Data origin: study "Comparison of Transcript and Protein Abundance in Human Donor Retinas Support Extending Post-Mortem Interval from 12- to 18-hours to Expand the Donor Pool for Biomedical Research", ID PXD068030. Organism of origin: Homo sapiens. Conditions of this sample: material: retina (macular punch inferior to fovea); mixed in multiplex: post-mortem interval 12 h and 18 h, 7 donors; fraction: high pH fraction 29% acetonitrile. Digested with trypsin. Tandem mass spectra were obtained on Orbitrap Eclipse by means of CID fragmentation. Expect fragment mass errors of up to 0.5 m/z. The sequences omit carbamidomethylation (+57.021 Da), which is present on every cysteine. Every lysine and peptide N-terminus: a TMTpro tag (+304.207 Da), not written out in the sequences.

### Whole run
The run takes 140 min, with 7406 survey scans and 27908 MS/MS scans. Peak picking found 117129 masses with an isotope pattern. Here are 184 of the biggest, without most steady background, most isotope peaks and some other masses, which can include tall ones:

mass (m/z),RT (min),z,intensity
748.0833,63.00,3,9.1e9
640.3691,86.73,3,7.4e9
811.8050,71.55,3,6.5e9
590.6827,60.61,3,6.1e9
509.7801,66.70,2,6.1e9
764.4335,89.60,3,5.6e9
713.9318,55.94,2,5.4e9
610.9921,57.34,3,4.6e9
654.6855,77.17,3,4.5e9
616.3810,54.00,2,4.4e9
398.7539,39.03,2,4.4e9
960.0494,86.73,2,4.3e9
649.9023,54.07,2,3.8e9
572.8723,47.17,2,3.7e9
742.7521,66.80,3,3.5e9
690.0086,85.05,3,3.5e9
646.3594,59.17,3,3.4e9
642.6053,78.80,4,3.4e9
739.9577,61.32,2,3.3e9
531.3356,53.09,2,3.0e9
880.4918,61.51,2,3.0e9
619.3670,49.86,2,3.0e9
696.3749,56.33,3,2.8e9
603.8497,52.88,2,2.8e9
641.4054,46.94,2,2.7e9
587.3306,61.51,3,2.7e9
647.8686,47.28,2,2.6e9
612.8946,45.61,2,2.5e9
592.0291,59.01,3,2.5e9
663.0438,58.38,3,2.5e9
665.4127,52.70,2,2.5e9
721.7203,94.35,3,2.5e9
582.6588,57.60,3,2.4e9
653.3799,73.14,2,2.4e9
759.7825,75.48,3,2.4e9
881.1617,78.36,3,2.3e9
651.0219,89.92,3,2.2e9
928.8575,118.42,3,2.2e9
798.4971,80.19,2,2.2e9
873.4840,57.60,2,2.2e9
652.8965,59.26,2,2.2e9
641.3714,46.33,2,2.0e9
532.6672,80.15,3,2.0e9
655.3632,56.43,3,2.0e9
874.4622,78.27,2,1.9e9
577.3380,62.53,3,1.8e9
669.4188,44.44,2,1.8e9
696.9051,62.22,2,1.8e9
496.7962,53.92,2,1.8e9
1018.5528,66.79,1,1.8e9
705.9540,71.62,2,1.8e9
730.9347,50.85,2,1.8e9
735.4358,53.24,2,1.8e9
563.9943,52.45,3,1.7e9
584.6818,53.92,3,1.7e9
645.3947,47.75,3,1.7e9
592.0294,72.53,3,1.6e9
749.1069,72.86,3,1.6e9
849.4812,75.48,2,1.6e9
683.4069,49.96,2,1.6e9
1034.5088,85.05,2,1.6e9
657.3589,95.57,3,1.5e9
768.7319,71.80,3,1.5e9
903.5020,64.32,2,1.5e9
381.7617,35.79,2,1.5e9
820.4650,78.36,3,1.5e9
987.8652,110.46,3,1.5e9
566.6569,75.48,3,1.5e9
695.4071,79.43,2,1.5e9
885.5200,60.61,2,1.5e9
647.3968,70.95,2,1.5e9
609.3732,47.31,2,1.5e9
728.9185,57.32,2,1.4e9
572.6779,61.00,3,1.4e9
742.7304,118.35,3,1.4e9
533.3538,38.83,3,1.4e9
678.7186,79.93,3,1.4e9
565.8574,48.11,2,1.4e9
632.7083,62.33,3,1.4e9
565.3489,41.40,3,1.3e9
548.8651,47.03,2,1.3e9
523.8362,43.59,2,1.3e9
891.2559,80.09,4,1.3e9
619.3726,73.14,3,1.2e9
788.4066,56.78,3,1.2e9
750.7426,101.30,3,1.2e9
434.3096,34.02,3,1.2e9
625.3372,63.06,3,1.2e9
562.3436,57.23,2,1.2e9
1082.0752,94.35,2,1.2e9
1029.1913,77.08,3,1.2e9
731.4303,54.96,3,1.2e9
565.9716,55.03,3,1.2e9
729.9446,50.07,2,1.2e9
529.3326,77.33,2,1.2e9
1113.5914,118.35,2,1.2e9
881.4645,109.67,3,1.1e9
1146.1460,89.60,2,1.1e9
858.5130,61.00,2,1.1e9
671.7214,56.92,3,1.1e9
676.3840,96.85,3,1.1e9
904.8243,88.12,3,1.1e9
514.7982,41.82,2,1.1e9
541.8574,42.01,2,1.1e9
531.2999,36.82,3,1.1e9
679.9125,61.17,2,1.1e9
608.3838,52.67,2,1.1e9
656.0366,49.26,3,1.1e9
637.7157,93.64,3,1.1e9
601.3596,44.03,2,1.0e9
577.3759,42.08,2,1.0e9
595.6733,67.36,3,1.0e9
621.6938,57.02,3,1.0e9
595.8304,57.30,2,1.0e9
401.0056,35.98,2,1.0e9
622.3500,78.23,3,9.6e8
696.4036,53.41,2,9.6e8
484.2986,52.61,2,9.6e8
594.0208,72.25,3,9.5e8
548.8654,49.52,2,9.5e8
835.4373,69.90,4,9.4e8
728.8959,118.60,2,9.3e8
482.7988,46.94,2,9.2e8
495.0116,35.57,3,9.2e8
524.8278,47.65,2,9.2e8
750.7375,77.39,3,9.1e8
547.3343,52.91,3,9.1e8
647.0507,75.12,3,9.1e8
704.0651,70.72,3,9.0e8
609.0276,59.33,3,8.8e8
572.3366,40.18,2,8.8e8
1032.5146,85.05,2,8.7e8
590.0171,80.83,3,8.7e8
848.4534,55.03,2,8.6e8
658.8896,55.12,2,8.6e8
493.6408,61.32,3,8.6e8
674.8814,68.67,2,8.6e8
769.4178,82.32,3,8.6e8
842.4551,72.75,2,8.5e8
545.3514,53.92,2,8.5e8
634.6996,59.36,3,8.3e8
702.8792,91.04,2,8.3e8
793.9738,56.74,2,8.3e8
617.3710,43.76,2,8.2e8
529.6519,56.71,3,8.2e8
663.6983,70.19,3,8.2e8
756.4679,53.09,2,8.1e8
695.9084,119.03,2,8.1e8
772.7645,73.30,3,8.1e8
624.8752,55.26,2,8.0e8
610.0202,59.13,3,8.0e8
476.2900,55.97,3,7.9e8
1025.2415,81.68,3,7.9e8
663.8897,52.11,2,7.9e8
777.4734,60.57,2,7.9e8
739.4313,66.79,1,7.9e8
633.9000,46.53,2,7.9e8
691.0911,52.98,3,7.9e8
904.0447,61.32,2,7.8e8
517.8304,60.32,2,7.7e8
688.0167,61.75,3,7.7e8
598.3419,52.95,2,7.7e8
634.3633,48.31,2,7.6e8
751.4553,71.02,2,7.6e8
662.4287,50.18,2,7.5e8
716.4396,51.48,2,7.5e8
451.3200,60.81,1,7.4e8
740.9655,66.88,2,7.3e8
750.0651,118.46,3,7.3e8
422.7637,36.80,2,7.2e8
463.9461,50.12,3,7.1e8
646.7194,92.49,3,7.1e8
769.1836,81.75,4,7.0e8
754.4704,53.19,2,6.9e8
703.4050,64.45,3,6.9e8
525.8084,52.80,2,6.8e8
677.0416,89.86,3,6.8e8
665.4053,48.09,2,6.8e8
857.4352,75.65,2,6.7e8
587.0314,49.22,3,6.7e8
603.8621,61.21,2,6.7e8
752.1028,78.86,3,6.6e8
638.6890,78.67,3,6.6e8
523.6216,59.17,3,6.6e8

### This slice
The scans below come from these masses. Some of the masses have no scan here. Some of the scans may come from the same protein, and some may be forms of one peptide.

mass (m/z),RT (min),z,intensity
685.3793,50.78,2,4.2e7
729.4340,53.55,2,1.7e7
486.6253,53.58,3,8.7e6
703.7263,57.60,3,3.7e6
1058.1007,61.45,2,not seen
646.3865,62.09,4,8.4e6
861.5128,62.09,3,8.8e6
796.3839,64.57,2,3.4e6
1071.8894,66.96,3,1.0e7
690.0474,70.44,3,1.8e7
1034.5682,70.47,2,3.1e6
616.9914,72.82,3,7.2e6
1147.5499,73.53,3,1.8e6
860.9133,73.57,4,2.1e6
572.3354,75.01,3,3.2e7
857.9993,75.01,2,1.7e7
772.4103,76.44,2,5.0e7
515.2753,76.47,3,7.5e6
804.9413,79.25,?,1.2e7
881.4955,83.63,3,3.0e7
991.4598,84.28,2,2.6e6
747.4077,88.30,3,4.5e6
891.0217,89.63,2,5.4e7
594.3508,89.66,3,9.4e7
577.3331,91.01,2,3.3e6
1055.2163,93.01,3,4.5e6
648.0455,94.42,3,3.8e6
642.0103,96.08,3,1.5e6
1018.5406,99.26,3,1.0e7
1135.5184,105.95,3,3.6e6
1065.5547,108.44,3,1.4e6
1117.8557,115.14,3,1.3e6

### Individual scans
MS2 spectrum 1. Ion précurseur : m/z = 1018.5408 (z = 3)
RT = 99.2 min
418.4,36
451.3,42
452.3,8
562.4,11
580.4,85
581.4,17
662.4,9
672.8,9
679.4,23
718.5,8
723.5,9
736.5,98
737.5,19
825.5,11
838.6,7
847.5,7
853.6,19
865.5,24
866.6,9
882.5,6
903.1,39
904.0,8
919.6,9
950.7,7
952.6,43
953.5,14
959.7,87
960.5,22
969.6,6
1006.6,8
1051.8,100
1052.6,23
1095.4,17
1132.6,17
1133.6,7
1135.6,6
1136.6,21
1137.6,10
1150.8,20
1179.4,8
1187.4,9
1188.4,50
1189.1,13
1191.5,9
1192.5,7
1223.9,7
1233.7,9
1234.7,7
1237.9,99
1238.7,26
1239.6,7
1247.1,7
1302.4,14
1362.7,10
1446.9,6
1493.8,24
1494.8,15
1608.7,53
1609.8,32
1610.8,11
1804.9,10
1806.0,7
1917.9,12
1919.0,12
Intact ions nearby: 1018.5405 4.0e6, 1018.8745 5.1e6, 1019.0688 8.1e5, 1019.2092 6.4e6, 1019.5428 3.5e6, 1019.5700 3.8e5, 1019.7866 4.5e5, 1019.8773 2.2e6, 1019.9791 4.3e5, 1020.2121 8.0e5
Sequence: IPFYGSYTEMDPVIIASEGVEK
Match probability: 99%
What each peak is:
ion	m/z
b1	418.4
y1	451.3
y1+i	452.3
y2-H2O	562.4
y2	580.4
y2+i	581.4
b3	662.4
y3	679.4
y4-H2O	718.5
y11(2+)	723.5
y4	736.5
y4+i	737.5
b4	825.5
y5-H2O	847.5
b12(2+)	853.6
y5	865.5
y5+i	866.6
b5	882.5
b13(2+)	903.1
b14-H2O(2+)	950.7
y6	952.6
y6+i	953.5
b14(2+)	959.7
b6	969.6
y7-NH3	1006.6
b16(2+)	1051.8
b17(2+)	1095.4
b7	1132.6
b7+i	1133.6
y8	1136.6
y8+i	1137.6
b18-H2O(2+)	1150.8
b19-H2O(2+)	1179.4
b19(2+)	1188.4
b8	1233.7
b8+i	1234.7
b20(2+)	1237.9
b21(2+)	1302.4
b9	1362.7
b10	1493.8
b10+i	1494.8
b11	1608.7
b11+i	1609.8
b13	1804.9
b13+i	1806.0
b14	1917.9
b14+i	1919.0

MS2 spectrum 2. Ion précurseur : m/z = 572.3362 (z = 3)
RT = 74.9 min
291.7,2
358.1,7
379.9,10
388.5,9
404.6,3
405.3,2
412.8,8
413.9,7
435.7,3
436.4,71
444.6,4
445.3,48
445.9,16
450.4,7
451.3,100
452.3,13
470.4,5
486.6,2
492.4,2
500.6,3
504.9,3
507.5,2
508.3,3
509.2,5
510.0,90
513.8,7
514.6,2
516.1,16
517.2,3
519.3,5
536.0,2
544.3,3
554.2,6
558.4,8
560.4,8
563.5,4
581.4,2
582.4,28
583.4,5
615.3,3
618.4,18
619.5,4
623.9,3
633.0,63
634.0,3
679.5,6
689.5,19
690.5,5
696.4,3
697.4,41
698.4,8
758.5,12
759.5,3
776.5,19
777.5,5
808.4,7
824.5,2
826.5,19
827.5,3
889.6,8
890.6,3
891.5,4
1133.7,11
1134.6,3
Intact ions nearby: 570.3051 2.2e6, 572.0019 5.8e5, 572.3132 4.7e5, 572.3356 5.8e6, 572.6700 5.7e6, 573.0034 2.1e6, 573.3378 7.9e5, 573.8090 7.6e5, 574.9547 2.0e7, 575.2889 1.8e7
Sequence: TLVASLEDMK
Match probability: 99%
What each peak is:
ion	m/z
y2(2+)	291.7
b5-H2O(2+)	379.9
b6-H2O(2+)	436.4
b6(2+)	445.3
y1	451.3
y1+i	452.3
y5(2+)	470.4
b7(2+)	510.0
y6(2+)	513.8
b2	519.3
b8-H2O(2+)	558.4
y2	582.4
y2+i	583.4
b3	618.4
b3+i	619.5
b9(2+)	633.0
y3-H2O	679.5
b4	689.5
b4+i	690.5
y3	697.4
y3+i	698.4
b5-H2O	758.5
b5-H2O+i	759.5
b5	776.5
b5+i	777.5
y4-H2O	808.4
y4	826.5
y4+i	827.5
b6	889.6
b6+i	890.6
b8	1133.7
b8+i	1134.6

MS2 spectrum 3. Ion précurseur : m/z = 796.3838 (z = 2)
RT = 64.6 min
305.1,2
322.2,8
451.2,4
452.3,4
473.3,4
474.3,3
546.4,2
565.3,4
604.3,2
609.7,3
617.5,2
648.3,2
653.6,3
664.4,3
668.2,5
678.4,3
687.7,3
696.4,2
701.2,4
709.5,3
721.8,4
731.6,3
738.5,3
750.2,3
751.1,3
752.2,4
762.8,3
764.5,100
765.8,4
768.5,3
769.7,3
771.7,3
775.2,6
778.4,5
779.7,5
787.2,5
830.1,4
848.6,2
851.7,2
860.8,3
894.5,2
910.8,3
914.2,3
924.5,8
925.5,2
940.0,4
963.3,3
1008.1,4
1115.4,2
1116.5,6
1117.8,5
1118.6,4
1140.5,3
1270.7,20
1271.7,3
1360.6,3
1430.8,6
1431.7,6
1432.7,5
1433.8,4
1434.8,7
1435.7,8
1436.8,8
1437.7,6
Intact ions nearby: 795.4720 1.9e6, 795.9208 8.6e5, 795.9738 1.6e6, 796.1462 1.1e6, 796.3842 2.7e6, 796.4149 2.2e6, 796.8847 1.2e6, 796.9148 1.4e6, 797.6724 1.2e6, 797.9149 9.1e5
Sequence: FILMDCM(+15.99)EGR
Match probability: 90%
What each peak is:
ion	m/z
b1	452.3
b2	565.3
y5	668.2
b3	678.4
y7	914.2
b5	924.5
b5+i	925.5
y9	1140.5
b8	1360.6

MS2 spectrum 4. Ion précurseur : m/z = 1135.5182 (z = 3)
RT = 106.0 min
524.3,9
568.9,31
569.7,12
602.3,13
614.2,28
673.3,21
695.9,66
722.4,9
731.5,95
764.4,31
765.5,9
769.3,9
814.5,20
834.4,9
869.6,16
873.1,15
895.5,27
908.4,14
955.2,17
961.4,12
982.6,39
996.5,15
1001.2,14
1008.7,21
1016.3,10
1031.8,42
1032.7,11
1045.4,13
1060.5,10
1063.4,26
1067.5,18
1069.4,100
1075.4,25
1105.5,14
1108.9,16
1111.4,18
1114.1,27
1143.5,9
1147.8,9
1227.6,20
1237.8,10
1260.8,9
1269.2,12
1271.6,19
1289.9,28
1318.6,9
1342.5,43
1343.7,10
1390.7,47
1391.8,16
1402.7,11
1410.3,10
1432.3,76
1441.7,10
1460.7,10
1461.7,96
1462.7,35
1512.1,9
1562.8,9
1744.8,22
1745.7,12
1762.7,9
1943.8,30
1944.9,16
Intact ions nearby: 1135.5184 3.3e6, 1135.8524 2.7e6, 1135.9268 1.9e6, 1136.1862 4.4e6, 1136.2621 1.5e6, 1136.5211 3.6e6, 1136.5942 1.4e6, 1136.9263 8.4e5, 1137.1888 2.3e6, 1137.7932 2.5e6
Sequence: SSWVMTCAYAPSGNFVACGGLDNICSIY
Match probability: 90%
What each peak is:
ion	m/z
y4-H2O	524.3
b9(2+)	695.9
b10(2+)	731.5
b4	764.4
b4+i	765.5
y6	769.3
b5	895.5
b15(2+)	982.6
b6	996.5
b16(2+)	1031.8
b17(2+)	1067.5
b18(2+)	1147.8
b8	1227.6
y11	1271.6
b22(2+)	1318.6
y12	1342.5
y12+i	1343.7
b9	1390.7
b9+i	1391.8
b24(2+)	1432.3
y13	1441.7
b10	1461.7
b10+i	1462.7
b25(2+)	1512.1
y18	1943.8
y18+i	1944.9

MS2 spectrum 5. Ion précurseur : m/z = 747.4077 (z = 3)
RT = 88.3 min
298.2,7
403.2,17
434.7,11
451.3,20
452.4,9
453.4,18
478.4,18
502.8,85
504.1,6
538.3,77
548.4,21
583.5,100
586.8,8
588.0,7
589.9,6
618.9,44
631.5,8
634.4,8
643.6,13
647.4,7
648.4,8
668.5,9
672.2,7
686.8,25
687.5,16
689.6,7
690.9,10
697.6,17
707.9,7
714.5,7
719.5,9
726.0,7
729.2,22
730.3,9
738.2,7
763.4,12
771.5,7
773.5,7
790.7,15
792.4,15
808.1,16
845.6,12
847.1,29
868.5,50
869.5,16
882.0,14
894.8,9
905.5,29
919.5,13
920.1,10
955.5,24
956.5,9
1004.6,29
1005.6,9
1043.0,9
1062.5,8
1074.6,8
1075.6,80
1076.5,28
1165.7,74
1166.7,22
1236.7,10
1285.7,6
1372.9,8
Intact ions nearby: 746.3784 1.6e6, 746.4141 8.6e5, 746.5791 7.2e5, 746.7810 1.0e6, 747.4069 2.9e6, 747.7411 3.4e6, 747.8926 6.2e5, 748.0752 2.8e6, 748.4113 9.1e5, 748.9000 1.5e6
Sequence: DEWGLVAPISPGPLTPMR
Match probability: 99%
What each peak is:
ion	m/z
y3	403.2
y8(2+)	434.7
b5(2+)	453.4
y9(2+)	478.4
b6(2+)	502.8
b7(2+)	538.3
y11(2+)	583.5
b8(2+)	586.8
y12(2+)	618.9
b9-H2O(2+)	634.4
b9(2+)	643.6
y13(2+)	668.5
b10(2+)	686.8
y6	714.5
y7	771.5
b4	792.4
y8	868.5
y8+i	869.5
b5	905.5
b15(2+)	919.5
y9	955.5
y9+i	956.5
b6	1004.6
b6+i	1005.6
b7	1075.6
b7+i	1076.5
y11	1165.7
y11+i	1166.7
y12	1236.7
b9	1285.7
b10	1372.9

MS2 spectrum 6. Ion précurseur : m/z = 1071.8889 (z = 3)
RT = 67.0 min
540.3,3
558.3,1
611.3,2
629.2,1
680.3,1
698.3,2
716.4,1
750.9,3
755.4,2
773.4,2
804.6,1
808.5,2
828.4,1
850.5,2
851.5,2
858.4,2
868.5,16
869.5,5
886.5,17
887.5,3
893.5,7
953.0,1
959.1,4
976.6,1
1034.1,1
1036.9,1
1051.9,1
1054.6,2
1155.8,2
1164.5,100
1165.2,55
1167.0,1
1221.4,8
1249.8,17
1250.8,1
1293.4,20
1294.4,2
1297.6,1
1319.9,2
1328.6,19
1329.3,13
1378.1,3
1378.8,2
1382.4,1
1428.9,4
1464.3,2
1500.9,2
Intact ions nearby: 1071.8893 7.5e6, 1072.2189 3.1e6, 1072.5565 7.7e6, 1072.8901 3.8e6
Sequence: no peptide assigned

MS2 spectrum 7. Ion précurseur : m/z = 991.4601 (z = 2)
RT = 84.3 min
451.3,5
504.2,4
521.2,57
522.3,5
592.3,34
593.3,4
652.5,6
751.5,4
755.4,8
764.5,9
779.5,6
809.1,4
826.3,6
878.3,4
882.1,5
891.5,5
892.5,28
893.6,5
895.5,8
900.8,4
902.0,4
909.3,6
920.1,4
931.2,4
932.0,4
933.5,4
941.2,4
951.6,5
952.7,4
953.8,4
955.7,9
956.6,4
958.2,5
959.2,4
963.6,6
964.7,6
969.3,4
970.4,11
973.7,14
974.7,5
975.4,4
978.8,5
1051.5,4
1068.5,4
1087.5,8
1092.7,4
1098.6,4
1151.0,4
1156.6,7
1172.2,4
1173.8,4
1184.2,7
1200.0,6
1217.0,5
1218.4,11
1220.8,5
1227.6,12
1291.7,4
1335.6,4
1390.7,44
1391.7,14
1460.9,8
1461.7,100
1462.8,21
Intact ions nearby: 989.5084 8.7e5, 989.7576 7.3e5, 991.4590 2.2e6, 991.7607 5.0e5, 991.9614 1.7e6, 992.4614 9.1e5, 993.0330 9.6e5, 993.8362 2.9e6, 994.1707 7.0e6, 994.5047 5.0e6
Compared with scan 4, this peptide measures about 1422.63 Da lighter. The peaks in common include that scan's b4, b5, b8, b9 and b10. Moved by the same mass: scan 4's y18 to 521.2 (y5 here).
Sequence: SSWVMTCAYAPSGNF
Match probability: 90%
What each peak is:
ion	m/z
a2	451.3
y5-NH3	504.2
y5	521.2
y5+i	522.3
y6	592.3
y6+i	593.3
y7	755.4
b4	764.5
y8	826.3
b5	895.5
y10	1087.5
b7	1156.6
y11	1218.4
b8	1227.6
b9	1390.7
b9+i	1391.7
b10	1461.7
b10+i	1462.8

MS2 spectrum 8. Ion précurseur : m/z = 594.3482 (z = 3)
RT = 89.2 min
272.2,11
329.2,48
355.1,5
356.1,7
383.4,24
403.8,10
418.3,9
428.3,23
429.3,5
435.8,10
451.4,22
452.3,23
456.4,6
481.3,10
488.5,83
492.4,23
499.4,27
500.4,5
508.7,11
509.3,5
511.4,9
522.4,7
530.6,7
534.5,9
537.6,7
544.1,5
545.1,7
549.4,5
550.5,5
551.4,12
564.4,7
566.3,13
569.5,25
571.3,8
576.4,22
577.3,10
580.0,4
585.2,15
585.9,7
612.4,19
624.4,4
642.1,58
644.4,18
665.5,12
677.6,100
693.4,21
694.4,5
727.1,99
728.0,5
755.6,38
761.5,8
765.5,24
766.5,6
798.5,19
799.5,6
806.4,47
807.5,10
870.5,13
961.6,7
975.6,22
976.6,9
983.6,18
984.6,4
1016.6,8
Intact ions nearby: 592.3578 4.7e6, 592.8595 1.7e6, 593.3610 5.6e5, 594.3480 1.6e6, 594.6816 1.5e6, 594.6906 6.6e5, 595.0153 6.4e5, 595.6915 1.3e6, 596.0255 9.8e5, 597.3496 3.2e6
Sequence: IPEPELWLAVGPR
Match probability: 99%
What each peak is:
ion	m/z
y2	272.2
y3	329.2
b1	418.3
y4	428.3
y4+i	429.3
y8(2+)	456.4
y5-H2O	481.3
b6(2+)	492.4
y5	499.4
y5+i	500.4
y10(2+)	569.5
b7-H2O(2+)	576.4
y6	612.4
b8(2+)	642.1
b3	644.4
b9(2+)	677.6
b10(2+)	727.1
b11(2+)	755.6
y7	798.5
y7+i	799.5
b5	870.5
b6	983.6
b6+i	984.6

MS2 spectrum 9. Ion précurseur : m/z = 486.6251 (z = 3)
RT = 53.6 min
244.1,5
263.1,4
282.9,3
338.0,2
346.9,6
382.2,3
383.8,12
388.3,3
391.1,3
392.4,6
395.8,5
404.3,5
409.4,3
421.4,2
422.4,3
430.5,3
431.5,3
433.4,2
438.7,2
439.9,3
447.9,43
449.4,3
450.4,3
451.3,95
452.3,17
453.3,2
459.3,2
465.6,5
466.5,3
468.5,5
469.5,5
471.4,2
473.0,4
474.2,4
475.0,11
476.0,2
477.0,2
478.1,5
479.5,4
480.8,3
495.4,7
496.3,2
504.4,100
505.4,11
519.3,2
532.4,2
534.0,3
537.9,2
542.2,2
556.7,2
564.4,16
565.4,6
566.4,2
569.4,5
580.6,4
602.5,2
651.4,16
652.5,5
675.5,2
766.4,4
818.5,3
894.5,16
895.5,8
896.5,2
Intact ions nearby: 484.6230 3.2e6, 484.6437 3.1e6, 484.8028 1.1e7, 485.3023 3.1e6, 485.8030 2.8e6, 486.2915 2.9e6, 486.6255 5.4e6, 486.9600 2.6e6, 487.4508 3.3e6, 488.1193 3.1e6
Sequence: AGAFDQLK
Match probability: 99%
What each peak is:
ion	m/z
b5(2+)	383.8
y4(2+)	404.3
b6(2+)	447.9
y1	451.3
y1+i	452.3
b7(2+) or b3	504.4
y2	564.4
y2+i	565.4
b4	651.4
b4+i	652.5
b5	766.4
b6	894.5
b6+i	895.5

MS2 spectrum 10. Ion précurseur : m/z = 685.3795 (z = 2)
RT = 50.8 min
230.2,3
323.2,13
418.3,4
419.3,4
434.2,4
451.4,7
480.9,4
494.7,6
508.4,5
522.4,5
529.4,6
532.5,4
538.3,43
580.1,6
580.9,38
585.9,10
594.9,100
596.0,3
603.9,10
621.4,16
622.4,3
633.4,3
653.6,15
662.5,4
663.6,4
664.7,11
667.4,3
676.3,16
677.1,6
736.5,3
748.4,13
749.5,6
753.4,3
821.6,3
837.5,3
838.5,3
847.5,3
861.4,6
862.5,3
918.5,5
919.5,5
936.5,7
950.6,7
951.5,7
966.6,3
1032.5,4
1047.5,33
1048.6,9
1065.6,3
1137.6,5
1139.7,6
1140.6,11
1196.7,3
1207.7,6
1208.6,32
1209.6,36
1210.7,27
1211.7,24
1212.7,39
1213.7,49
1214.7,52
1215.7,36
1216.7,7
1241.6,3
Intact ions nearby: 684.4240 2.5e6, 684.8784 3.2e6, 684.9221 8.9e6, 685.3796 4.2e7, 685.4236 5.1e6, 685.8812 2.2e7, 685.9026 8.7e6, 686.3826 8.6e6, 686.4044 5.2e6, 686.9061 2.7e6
Sequence: LMEALGEFR
Match probability: 75%
Also possible: QLRSEFER via the M+1 peak (10%)
More than one peptide fits the precursor and some of the fragments.
What each peak is for the leading candidate:
ion	m/z
b1	418.3
y3-NH3	434.2
y3	451.4
y4	508.4
y5	621.4
y5+i	622.4
parent-H2O(2+)	676.3
y7	821.6

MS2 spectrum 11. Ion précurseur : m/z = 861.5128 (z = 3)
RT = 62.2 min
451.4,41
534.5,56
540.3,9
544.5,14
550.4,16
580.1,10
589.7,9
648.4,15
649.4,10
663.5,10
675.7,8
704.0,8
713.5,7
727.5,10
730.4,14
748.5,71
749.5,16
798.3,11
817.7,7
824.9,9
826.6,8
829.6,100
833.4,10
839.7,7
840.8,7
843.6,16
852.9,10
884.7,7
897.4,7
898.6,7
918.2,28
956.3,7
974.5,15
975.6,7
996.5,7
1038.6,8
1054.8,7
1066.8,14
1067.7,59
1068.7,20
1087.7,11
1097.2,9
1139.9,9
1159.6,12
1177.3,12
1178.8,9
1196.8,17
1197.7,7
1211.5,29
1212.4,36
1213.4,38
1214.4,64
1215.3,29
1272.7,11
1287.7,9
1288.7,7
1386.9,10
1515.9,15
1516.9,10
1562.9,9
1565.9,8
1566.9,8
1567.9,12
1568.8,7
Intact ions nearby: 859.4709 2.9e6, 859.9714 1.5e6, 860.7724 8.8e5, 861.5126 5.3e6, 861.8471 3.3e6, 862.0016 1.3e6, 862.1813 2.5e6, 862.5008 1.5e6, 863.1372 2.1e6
Sequence: GLSSVPEIAEVEPSKK
Match probability: 99%
What each peak is:
ion	m/z
y1	451.4
y4(2+) or a3	534.5
b8(2+)	544.5
b9(2+) or y10(3+)	580.1
y6(2+)	648.4
b5-H2O	730.4
b5 or y8(2+)	748.5
y11(2+)	918.2
b7	974.5
b7+i	975.6
y14(2+)	1054.8
b15(2+)	1066.8
y4	1067.7
y4+i	1068.7
b8	1087.7
y5-H2O	1178.8
y5	1196.8
y5+i	1197.7
b10	1287.7
b10+i	1288.7
b11	1386.9
b12	1515.9
b12+i	1516.9

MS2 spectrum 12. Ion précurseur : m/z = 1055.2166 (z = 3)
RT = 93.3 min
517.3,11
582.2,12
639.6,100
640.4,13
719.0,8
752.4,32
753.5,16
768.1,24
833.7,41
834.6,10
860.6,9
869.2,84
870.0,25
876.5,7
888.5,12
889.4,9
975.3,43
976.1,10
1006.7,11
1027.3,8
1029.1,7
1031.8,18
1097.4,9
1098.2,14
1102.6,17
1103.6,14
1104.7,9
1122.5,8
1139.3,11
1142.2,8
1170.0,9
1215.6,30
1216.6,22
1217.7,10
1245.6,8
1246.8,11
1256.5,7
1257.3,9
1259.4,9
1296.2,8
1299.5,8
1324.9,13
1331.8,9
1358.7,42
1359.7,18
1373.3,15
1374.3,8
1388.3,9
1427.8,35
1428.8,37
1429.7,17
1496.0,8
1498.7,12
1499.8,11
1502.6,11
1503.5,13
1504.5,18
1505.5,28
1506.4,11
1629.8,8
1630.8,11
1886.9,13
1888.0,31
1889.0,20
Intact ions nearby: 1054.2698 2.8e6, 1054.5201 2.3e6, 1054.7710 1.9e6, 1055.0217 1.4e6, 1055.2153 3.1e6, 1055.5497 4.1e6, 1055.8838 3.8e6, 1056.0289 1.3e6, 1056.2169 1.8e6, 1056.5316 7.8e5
Sequence: DFYKN(+0.98)GTVMAPDLPEMLDLAGTR
Match probability: 98%
What each peak is:
ion	m/z
y5	517.3
b4(2+)	582.2
b5(2+)	639.6
b8(2+)	768.1
b9(2+)	833.7
b10(2+)	869.2
y8	876.5
b12(2+)	975.3
b13(2+)	1031.8
y10	1102.6
y10+i	1103.6
y11	1215.6
y11+i	1216.6
y21(2+)	1299.5
y13	1427.8
y13+i	1428.8
y14	1498.7
y14+i	1499.8
y15	1629.8
y18	1886.9

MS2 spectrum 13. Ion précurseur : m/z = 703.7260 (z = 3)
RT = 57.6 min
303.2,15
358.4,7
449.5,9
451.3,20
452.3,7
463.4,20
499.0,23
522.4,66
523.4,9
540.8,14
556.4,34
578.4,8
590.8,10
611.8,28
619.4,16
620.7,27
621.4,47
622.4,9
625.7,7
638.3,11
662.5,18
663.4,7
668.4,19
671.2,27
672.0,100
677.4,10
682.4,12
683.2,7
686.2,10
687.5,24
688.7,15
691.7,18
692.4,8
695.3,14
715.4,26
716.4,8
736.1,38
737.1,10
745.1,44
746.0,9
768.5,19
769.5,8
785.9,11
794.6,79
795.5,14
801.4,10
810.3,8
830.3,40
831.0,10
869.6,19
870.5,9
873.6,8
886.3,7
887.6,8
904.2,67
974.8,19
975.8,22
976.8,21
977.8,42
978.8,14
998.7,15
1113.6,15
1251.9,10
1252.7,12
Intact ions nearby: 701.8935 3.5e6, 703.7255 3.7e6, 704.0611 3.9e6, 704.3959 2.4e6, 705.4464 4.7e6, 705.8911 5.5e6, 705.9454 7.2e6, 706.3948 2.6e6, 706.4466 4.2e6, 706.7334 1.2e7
Sequence: CLHPLAN(+0.98)ETFVAK
Match probability: 99%
What each peak is:
ion	m/z
b3(2+)	358.4
y1	451.3
y1+i	452.3
b5(2+)	463.4
b6(2+)	499.0
y2	522.4
y2+i	523.4
b7(2+)	556.4
b2	578.4
b8-H2O(2+)	611.8
b8(2+)	620.7
y3	621.4
y3+i	622.4
b9-H2O(2+)	662.5
b9(2+)	671.2
b3	715.4
b3+i	716.4
b10-H2O(2+)	736.1
b10(2+)	745.1
y4	768.5
y4+i	769.5
b11(2+)	794.6
b12(2+)	830.3
y5	869.6
y5+i	870.5
y6	998.7
y7	1113.6

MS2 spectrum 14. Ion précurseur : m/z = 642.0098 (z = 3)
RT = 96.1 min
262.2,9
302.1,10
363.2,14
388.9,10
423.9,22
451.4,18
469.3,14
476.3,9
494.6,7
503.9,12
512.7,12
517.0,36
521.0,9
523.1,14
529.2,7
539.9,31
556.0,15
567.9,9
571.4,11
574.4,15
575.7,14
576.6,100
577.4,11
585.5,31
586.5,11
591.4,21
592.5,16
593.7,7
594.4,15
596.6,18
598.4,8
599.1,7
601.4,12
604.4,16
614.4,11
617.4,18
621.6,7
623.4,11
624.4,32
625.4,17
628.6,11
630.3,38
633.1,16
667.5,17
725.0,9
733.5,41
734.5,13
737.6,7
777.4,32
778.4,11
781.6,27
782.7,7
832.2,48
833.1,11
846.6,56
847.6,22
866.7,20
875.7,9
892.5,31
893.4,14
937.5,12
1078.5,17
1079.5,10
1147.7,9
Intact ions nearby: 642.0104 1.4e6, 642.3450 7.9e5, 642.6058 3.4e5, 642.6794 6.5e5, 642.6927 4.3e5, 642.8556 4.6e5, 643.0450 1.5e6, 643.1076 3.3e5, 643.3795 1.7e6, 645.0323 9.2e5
Sequence: LSVEIWDWDLTSR
Match probability: 99%
What each peak is:
ion	m/z
y2	262.2
y3	363.2
y4	476.3
b6(2+)	517.0
y8(2+)	539.9
b7(2+) or y5-NH3	574.4
a3	576.6
y5	591.4
y9(2+)	596.6
b3	604.4
b8(2+)	667.5
b9(2+)	725.0
b4	733.5
b4+i	734.5
y6	777.4
y6+i	778.4
b10(2+)	781.6
b11(2+)	832.2
b5	846.6
b5+i	847.6
b12-H2O(2+)	866.7
b12(2+)	875.7
y7	892.5
y7+i	893.4
y8	1078.5
y8+i	1079.5
b7	1147.7

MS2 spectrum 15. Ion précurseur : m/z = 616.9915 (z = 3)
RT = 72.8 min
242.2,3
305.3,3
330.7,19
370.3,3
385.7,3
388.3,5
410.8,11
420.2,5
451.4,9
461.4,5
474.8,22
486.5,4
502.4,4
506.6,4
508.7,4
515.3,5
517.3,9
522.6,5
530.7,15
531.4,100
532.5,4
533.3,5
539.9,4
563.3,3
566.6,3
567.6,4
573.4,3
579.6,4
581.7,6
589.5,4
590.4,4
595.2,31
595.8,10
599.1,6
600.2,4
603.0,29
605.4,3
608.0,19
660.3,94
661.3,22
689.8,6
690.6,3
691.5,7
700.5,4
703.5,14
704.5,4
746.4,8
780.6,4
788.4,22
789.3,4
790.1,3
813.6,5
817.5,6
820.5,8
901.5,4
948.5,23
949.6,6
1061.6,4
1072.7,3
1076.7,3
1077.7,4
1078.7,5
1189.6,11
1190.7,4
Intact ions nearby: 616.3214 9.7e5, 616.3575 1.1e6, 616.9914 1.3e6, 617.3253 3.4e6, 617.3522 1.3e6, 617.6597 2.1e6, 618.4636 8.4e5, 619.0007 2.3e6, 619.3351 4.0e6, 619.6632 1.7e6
Sequence: LSWEQLQPCLDR
Match probability: 99%
What each peak is:
ion	m/z
y5(2+)	330.7
b4(2+)	410.8
y7(2+)	451.4
b5(2+)	474.8
y8(2+)	515.3
b6(2+)	531.4
y4	563.3
b7(2+)	595.2
y5	660.3
y5+i	661.3
b3	691.5
b10(2+)	780.6
y6	788.4
y6+i	789.3
b4	820.5
y7	901.5
b5	948.5
b5+i	949.6
b6	1061.6
b7	1189.6
b7+i	1190.7

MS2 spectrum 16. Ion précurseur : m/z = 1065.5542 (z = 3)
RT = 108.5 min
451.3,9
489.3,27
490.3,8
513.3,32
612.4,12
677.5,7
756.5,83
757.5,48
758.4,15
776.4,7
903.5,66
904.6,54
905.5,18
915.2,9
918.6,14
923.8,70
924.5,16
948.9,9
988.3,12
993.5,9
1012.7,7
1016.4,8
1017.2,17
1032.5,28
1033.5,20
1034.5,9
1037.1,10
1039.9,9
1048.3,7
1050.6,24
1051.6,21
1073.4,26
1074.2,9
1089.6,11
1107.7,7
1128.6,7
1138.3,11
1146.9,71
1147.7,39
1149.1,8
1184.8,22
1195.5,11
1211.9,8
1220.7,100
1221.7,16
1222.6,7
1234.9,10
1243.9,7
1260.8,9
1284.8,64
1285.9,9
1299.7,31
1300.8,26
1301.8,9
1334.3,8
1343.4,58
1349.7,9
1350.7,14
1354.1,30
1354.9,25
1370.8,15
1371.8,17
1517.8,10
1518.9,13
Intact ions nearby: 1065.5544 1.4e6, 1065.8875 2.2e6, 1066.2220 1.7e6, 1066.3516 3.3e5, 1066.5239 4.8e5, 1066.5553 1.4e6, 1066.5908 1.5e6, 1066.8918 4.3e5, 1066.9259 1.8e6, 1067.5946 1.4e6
Sequence: INDEQQGPIAFDNVEGLFFPAVSLNR
Match probability: 99%
What each peak is:
ion	m/z
y4	489.3
y4+i	490.3
y7	756.5
y7+i	757.5
b4	776.4
y8	903.5
b14(2+)	923.8
y17(2+)	948.9
b15(2+)	988.3
b6	1032.5
b6+i	1033.5
y9	1050.6
b7	1089.6
b18(2+)	1146.9
y11	1220.7
y11+i	1221.7
b9	1299.7
b9+i	1300.8
y12	1349.7
b22(2+)	1354.1
b10	1370.8
b11	1517.8

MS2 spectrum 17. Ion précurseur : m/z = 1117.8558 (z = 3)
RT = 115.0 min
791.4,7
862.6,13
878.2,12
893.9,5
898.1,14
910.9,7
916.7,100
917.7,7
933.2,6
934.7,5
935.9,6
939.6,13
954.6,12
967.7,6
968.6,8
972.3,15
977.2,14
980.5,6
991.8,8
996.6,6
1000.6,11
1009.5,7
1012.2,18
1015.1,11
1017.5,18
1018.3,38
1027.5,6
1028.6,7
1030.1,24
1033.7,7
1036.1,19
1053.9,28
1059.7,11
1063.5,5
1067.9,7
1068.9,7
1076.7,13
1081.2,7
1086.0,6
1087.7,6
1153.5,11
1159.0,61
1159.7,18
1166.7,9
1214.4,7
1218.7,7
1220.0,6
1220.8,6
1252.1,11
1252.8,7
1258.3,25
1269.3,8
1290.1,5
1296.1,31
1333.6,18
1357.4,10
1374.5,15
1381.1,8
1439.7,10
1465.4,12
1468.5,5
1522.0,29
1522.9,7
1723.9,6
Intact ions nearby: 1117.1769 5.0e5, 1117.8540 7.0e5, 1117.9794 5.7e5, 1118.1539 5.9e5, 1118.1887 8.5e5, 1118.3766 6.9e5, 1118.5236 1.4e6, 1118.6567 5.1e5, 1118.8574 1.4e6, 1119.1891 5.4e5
Sequence: not identified

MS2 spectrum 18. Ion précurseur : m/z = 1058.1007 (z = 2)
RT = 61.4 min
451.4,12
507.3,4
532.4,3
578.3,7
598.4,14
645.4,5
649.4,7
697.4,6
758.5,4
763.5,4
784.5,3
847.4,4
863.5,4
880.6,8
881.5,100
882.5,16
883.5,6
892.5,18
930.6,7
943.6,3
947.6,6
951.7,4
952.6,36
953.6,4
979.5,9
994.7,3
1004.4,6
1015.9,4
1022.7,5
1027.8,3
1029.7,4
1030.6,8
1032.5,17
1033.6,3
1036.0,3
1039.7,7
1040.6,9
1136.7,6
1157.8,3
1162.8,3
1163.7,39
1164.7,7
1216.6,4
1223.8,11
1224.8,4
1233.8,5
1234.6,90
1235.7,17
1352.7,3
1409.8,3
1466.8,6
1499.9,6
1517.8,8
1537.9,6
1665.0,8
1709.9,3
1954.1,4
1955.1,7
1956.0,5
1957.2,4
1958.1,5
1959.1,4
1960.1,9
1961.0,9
Sequence: TTAAGGESALAPSVFK
Match probability: 99%
What each peak is:
ion	m/z
y1	451.4
b2	507.3
b3	578.3
y2	598.4
b4	649.4
y3	697.4
b6	763.5
y4	784.5
y5-H2O	863.5
y5	881.5
y5+i	882.5
b7	892.5
y6	952.6
y6+i	953.6
b8	979.5
a9	1022.7
b9-H2O	1032.5
b9-H2O+i	1033.6
y8	1136.7
b10	1163.7
b10+i	1164.7
b11-H2O	1216.6
y9	1223.8
y9+i	1224.8
b11	1234.6
b11+i	1235.7
y10	1352.7
y11	1409.8
y12	1466.8
b14-H2O	1499.9
b14	1517.8
y13	1537.9
b15	1665.0
y15	1709.9

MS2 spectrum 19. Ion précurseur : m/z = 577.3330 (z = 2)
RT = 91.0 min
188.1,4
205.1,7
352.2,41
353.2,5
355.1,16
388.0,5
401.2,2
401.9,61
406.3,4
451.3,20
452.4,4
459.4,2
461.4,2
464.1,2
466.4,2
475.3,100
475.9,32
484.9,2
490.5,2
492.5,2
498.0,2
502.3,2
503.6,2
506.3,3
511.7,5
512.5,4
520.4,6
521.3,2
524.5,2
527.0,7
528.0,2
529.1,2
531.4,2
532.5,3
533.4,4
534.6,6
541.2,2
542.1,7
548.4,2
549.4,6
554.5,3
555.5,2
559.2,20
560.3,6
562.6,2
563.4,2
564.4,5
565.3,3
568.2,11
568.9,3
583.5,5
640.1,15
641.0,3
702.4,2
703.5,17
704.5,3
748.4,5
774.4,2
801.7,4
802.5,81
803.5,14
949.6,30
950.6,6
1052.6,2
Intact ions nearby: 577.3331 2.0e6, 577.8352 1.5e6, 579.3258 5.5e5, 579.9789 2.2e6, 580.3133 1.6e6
Sequence: TPTVVFW
Match probability: 95%
What each peak is:
ion	m/z
y1-NH3	188.1
y1	205.1
y2	352.2
y2+i	353.2
b1	406.3
y3	451.3
y3+i	452.4
a2	475.3
parent-H2O(2+)	568.2
b4	703.5
b4+i	704.5
y6	748.4
b5	802.5
b5+i	803.5
b6	949.6
b6+i	950.6

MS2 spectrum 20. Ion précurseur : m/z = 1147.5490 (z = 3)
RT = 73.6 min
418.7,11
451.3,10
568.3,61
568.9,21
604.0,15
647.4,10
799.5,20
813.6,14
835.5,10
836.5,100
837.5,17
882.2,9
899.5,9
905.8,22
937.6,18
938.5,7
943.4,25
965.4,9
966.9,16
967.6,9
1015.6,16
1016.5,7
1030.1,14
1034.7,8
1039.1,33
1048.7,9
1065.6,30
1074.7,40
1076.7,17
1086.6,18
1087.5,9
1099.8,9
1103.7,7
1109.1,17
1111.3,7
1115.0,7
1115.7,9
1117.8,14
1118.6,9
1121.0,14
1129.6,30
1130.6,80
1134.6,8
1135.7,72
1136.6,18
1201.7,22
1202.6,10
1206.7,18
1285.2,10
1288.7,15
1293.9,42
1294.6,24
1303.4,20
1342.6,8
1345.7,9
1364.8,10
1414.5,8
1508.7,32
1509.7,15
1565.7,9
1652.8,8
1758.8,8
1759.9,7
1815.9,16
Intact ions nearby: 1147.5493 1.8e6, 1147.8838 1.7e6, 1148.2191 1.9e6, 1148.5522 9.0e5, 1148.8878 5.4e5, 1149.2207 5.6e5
Sequence: MSLYSEADSGYGSYGGFASAPTTPCQK
Match probability: 99%
What each peak is:
ion	m/z
y1	451.3
y7(2+)	568.3
y8(2+)	604.0
y9(2+)	647.4
b4	799.5
y13(2+)	813.6
y4	836.5
y4+i	837.5
b14-H2O(2+)	899.5
y5	937.6
b16(2+)	965.4
y16(2+)	966.9
b6	1015.6
b6+i	1016.5
b17-H2O(2+)	1030.1
b17(2+)	1039.1
y17(2+)	1048.7
b18-H2O(2+)	1065.6
b18(2+)	1074.7
b7	1086.6
b7+i	1087.5
b19-H2O(2+)	1109.1
y19(2+)	1121.0
y7	1135.7
y7+i	1136.6
b8	1201.7
b8+i	1202.6
y8	1206.7
b9	1288.7
y9	1293.9
b23(2+)	1303.4
b10	1345.7
y10	1364.8
b11	1508.7
b11+i	1509.7
b12	1565.7
b13	1652.8
b14	1815.9

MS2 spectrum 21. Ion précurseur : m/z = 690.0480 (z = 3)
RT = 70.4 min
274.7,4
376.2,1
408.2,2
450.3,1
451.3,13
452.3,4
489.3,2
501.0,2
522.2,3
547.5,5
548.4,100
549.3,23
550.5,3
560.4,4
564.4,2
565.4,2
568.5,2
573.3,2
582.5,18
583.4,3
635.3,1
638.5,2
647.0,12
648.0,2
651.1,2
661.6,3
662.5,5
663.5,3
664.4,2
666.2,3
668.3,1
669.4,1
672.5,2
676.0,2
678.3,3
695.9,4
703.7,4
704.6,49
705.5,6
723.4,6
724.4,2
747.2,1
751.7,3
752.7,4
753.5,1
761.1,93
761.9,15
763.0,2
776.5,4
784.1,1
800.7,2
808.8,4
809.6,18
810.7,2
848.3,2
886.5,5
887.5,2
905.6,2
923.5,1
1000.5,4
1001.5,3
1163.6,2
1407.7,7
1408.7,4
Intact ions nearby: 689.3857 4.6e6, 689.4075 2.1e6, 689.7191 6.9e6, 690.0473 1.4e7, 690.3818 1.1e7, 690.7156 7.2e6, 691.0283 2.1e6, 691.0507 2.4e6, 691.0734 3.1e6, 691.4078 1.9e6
Sequence: VRTDSNNENSVPK
Match probability: 85%
What each peak is:
ion	m/z
y2(2+)	274.7
y1	451.3
y1+i	452.3
y2	548.4
y2+i	549.3
b2	560.4
y9(2+)	647.0
b3	661.6
y10(2+)	704.6
b11(2+)	761.1
b4	776.5
b12(2+)	809.6
y10	1407.7
y10+i	1408.7

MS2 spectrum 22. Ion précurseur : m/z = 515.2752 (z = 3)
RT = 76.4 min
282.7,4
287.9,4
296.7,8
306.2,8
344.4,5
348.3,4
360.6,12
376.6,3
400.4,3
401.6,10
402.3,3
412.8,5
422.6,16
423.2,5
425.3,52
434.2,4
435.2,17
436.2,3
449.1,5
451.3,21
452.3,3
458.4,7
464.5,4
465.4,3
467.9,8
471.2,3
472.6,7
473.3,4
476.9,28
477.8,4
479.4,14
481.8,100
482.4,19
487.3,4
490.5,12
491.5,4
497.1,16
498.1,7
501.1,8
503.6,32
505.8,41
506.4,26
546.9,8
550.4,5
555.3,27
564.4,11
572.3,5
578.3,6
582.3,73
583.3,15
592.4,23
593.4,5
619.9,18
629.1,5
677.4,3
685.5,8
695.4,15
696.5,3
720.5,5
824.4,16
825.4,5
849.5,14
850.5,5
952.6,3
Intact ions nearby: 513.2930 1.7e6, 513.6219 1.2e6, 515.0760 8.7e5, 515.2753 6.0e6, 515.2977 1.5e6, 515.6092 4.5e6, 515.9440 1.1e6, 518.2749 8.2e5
Sequence: SSIQELFEMR
Match probability: 99%
What each peak is:
ion	m/z
b3(2+)	296.7
y2	306.2
y5(2+)	348.3
y6(2+)	412.8
b5(2+)	425.3
y3	435.2
y3+i	436.2
a2	451.3
y7(2+)	476.9
b2	479.4
b6(2+)	481.8
b7(2+)	555.3
a3	564.4
y4	582.3
y4+i	583.3
b3	592.4
b3+i	593.4
b8(2+)	619.9
b9(2+)	685.5
y5	695.4
y5+i	696.5
b4	720.5
y6	824.4
y6+i	825.4
b5	849.5
b5+i	850.5
y7	952.6

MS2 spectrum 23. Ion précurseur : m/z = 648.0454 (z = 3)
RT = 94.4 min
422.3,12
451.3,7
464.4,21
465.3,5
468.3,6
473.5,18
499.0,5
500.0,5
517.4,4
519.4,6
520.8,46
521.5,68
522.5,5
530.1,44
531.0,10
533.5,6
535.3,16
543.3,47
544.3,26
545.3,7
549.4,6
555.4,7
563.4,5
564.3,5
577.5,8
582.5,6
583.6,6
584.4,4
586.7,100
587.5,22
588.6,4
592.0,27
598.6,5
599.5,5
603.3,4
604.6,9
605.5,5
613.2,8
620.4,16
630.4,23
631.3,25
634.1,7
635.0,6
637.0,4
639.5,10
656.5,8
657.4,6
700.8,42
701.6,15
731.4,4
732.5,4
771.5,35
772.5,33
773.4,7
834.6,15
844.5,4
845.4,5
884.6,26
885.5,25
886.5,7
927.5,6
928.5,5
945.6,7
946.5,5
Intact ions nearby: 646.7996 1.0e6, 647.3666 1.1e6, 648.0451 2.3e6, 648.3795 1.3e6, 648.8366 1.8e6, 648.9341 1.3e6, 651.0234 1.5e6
Sequence: DVPDLTLIDLPGITR
Match probability: 90%
What each peak is:
ion	m/z
b6(2+)	473.5
b2	519.4
b7-H2O(2+)	520.8
b7(2+)	530.1
y5	543.3
b8(2+)	586.7
y6	656.5
b10(2+)	700.8
b4	731.4
y7	771.5
b5	844.5
y8 or b14(2+)	884.6
b6	945.6

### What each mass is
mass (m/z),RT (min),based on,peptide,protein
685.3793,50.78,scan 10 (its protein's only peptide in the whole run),LMEALGEFR (uncertain),"FNIP2, if the peptide is right (rests on one peptide)"
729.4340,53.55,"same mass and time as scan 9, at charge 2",AGAFDQLK,SRP54
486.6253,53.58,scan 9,AGAFDQLK,SRP54
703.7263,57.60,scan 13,CLHPLAN(+0.98)ETFVAK,FHL1 (or a close relative)
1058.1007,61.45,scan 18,TTAAGGESALAPSVFK,MAP2
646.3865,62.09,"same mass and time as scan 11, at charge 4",GLSSVPEIAEVEPSKK,MAP2
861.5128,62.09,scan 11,GLSSVPEIAEVEPSKK,MAP2
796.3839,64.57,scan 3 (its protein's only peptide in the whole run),FILMDCM(+15.99)EGR,LAMTOR2 (rests on one peptide)
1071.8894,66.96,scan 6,unknown,-
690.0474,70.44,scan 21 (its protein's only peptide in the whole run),VRTDSNNENSVPK,XYLT1 (rests on one peptide)
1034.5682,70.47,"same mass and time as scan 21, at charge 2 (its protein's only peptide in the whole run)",VRTDSNNENSVPK,XYLT1 (rests on one peptide)
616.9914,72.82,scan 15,LSWEQLQPCLDR,FCSK
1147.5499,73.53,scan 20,MSLYSEADSGYGSYGGFASAPTTPCQK,TRIM9
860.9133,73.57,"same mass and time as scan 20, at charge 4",MSLYSEADSGYGSYGGFASAPTTPCQK,TRIM9
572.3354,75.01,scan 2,TLVASLEDMK,MAP2
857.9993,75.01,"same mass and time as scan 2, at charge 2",TLVASLEDMK,MAP2
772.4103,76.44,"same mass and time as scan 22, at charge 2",SSIQELFEMR,MAP2
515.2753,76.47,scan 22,SSIQELFEMR,MAP2
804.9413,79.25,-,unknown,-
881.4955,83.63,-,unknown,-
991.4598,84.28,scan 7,SSWVMTCAYAPSGNF,GNB2 (or a close relative)
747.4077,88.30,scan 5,DEWGLVAPISPGPLTPMR,MAP2
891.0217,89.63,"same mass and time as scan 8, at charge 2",IPEPELWLAVGPR,FCSK
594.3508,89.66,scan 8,IPEPELWLAVGPR,FCSK
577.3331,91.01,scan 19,TPTVVFW,SFXN3
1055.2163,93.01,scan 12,DFYKN(+0.98)GTVMAPDLPEMLDLAGTR,MAP2
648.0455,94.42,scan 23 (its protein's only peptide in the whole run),DVPDLTLIDLPGITR,MX1 (rests on one peptide)
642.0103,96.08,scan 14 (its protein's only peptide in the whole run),LSVEIWDWDLTSR,PRKCB (rests on one peptide)
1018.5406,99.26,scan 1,IPFYGSYTEMDPVIIASEGVEK,SRP54
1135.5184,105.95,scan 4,SSWVMTCAYAPSGNFVACGGLDNICSIY,GNB2
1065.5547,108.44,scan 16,INDEQQGPIAFDNVEGLFFPAVSLNR,TRIM9
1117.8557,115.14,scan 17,unknown,-

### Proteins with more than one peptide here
- Scans 1 and 9: 2 peptides of Signal recognition particle subunit SRP54 (SRP54, P61011). These scans cover residues 142-149 and 157-178 of its 504 residues.
- Scans 2, 5, 11, 12, 18 and 22: 6 peptides of Microtubule-associated protein 2 (MAP2, P11137). These scans cover residues 229-238, 276-293, 531-540, 794-816, 1018-1033 and 1506-1521 of its 1827 residues.
- Scans 4 and 7: 2 peptides of Guanine nucleotide-binding protein G(I)/G(S)/G(T) subunit beta-2 (GNB2, P62879). These scans cover residues 97-124 of its 340 residues. 1 of the peptides could also come from a close relative.
- Scans 8 and 15: 2 peptides of L-fucose kinase (FCSK, Q8N0W3). These scans cover residues 528-539 and 755-767 of its 1084 residues.
- Scans 16 and 20: 2 peptides of E3 ubiquitin-protein ligase TRIM9 (TRIM9, Q9C026). These scans cover residues 68-94 and 662-687 of its 710 residues.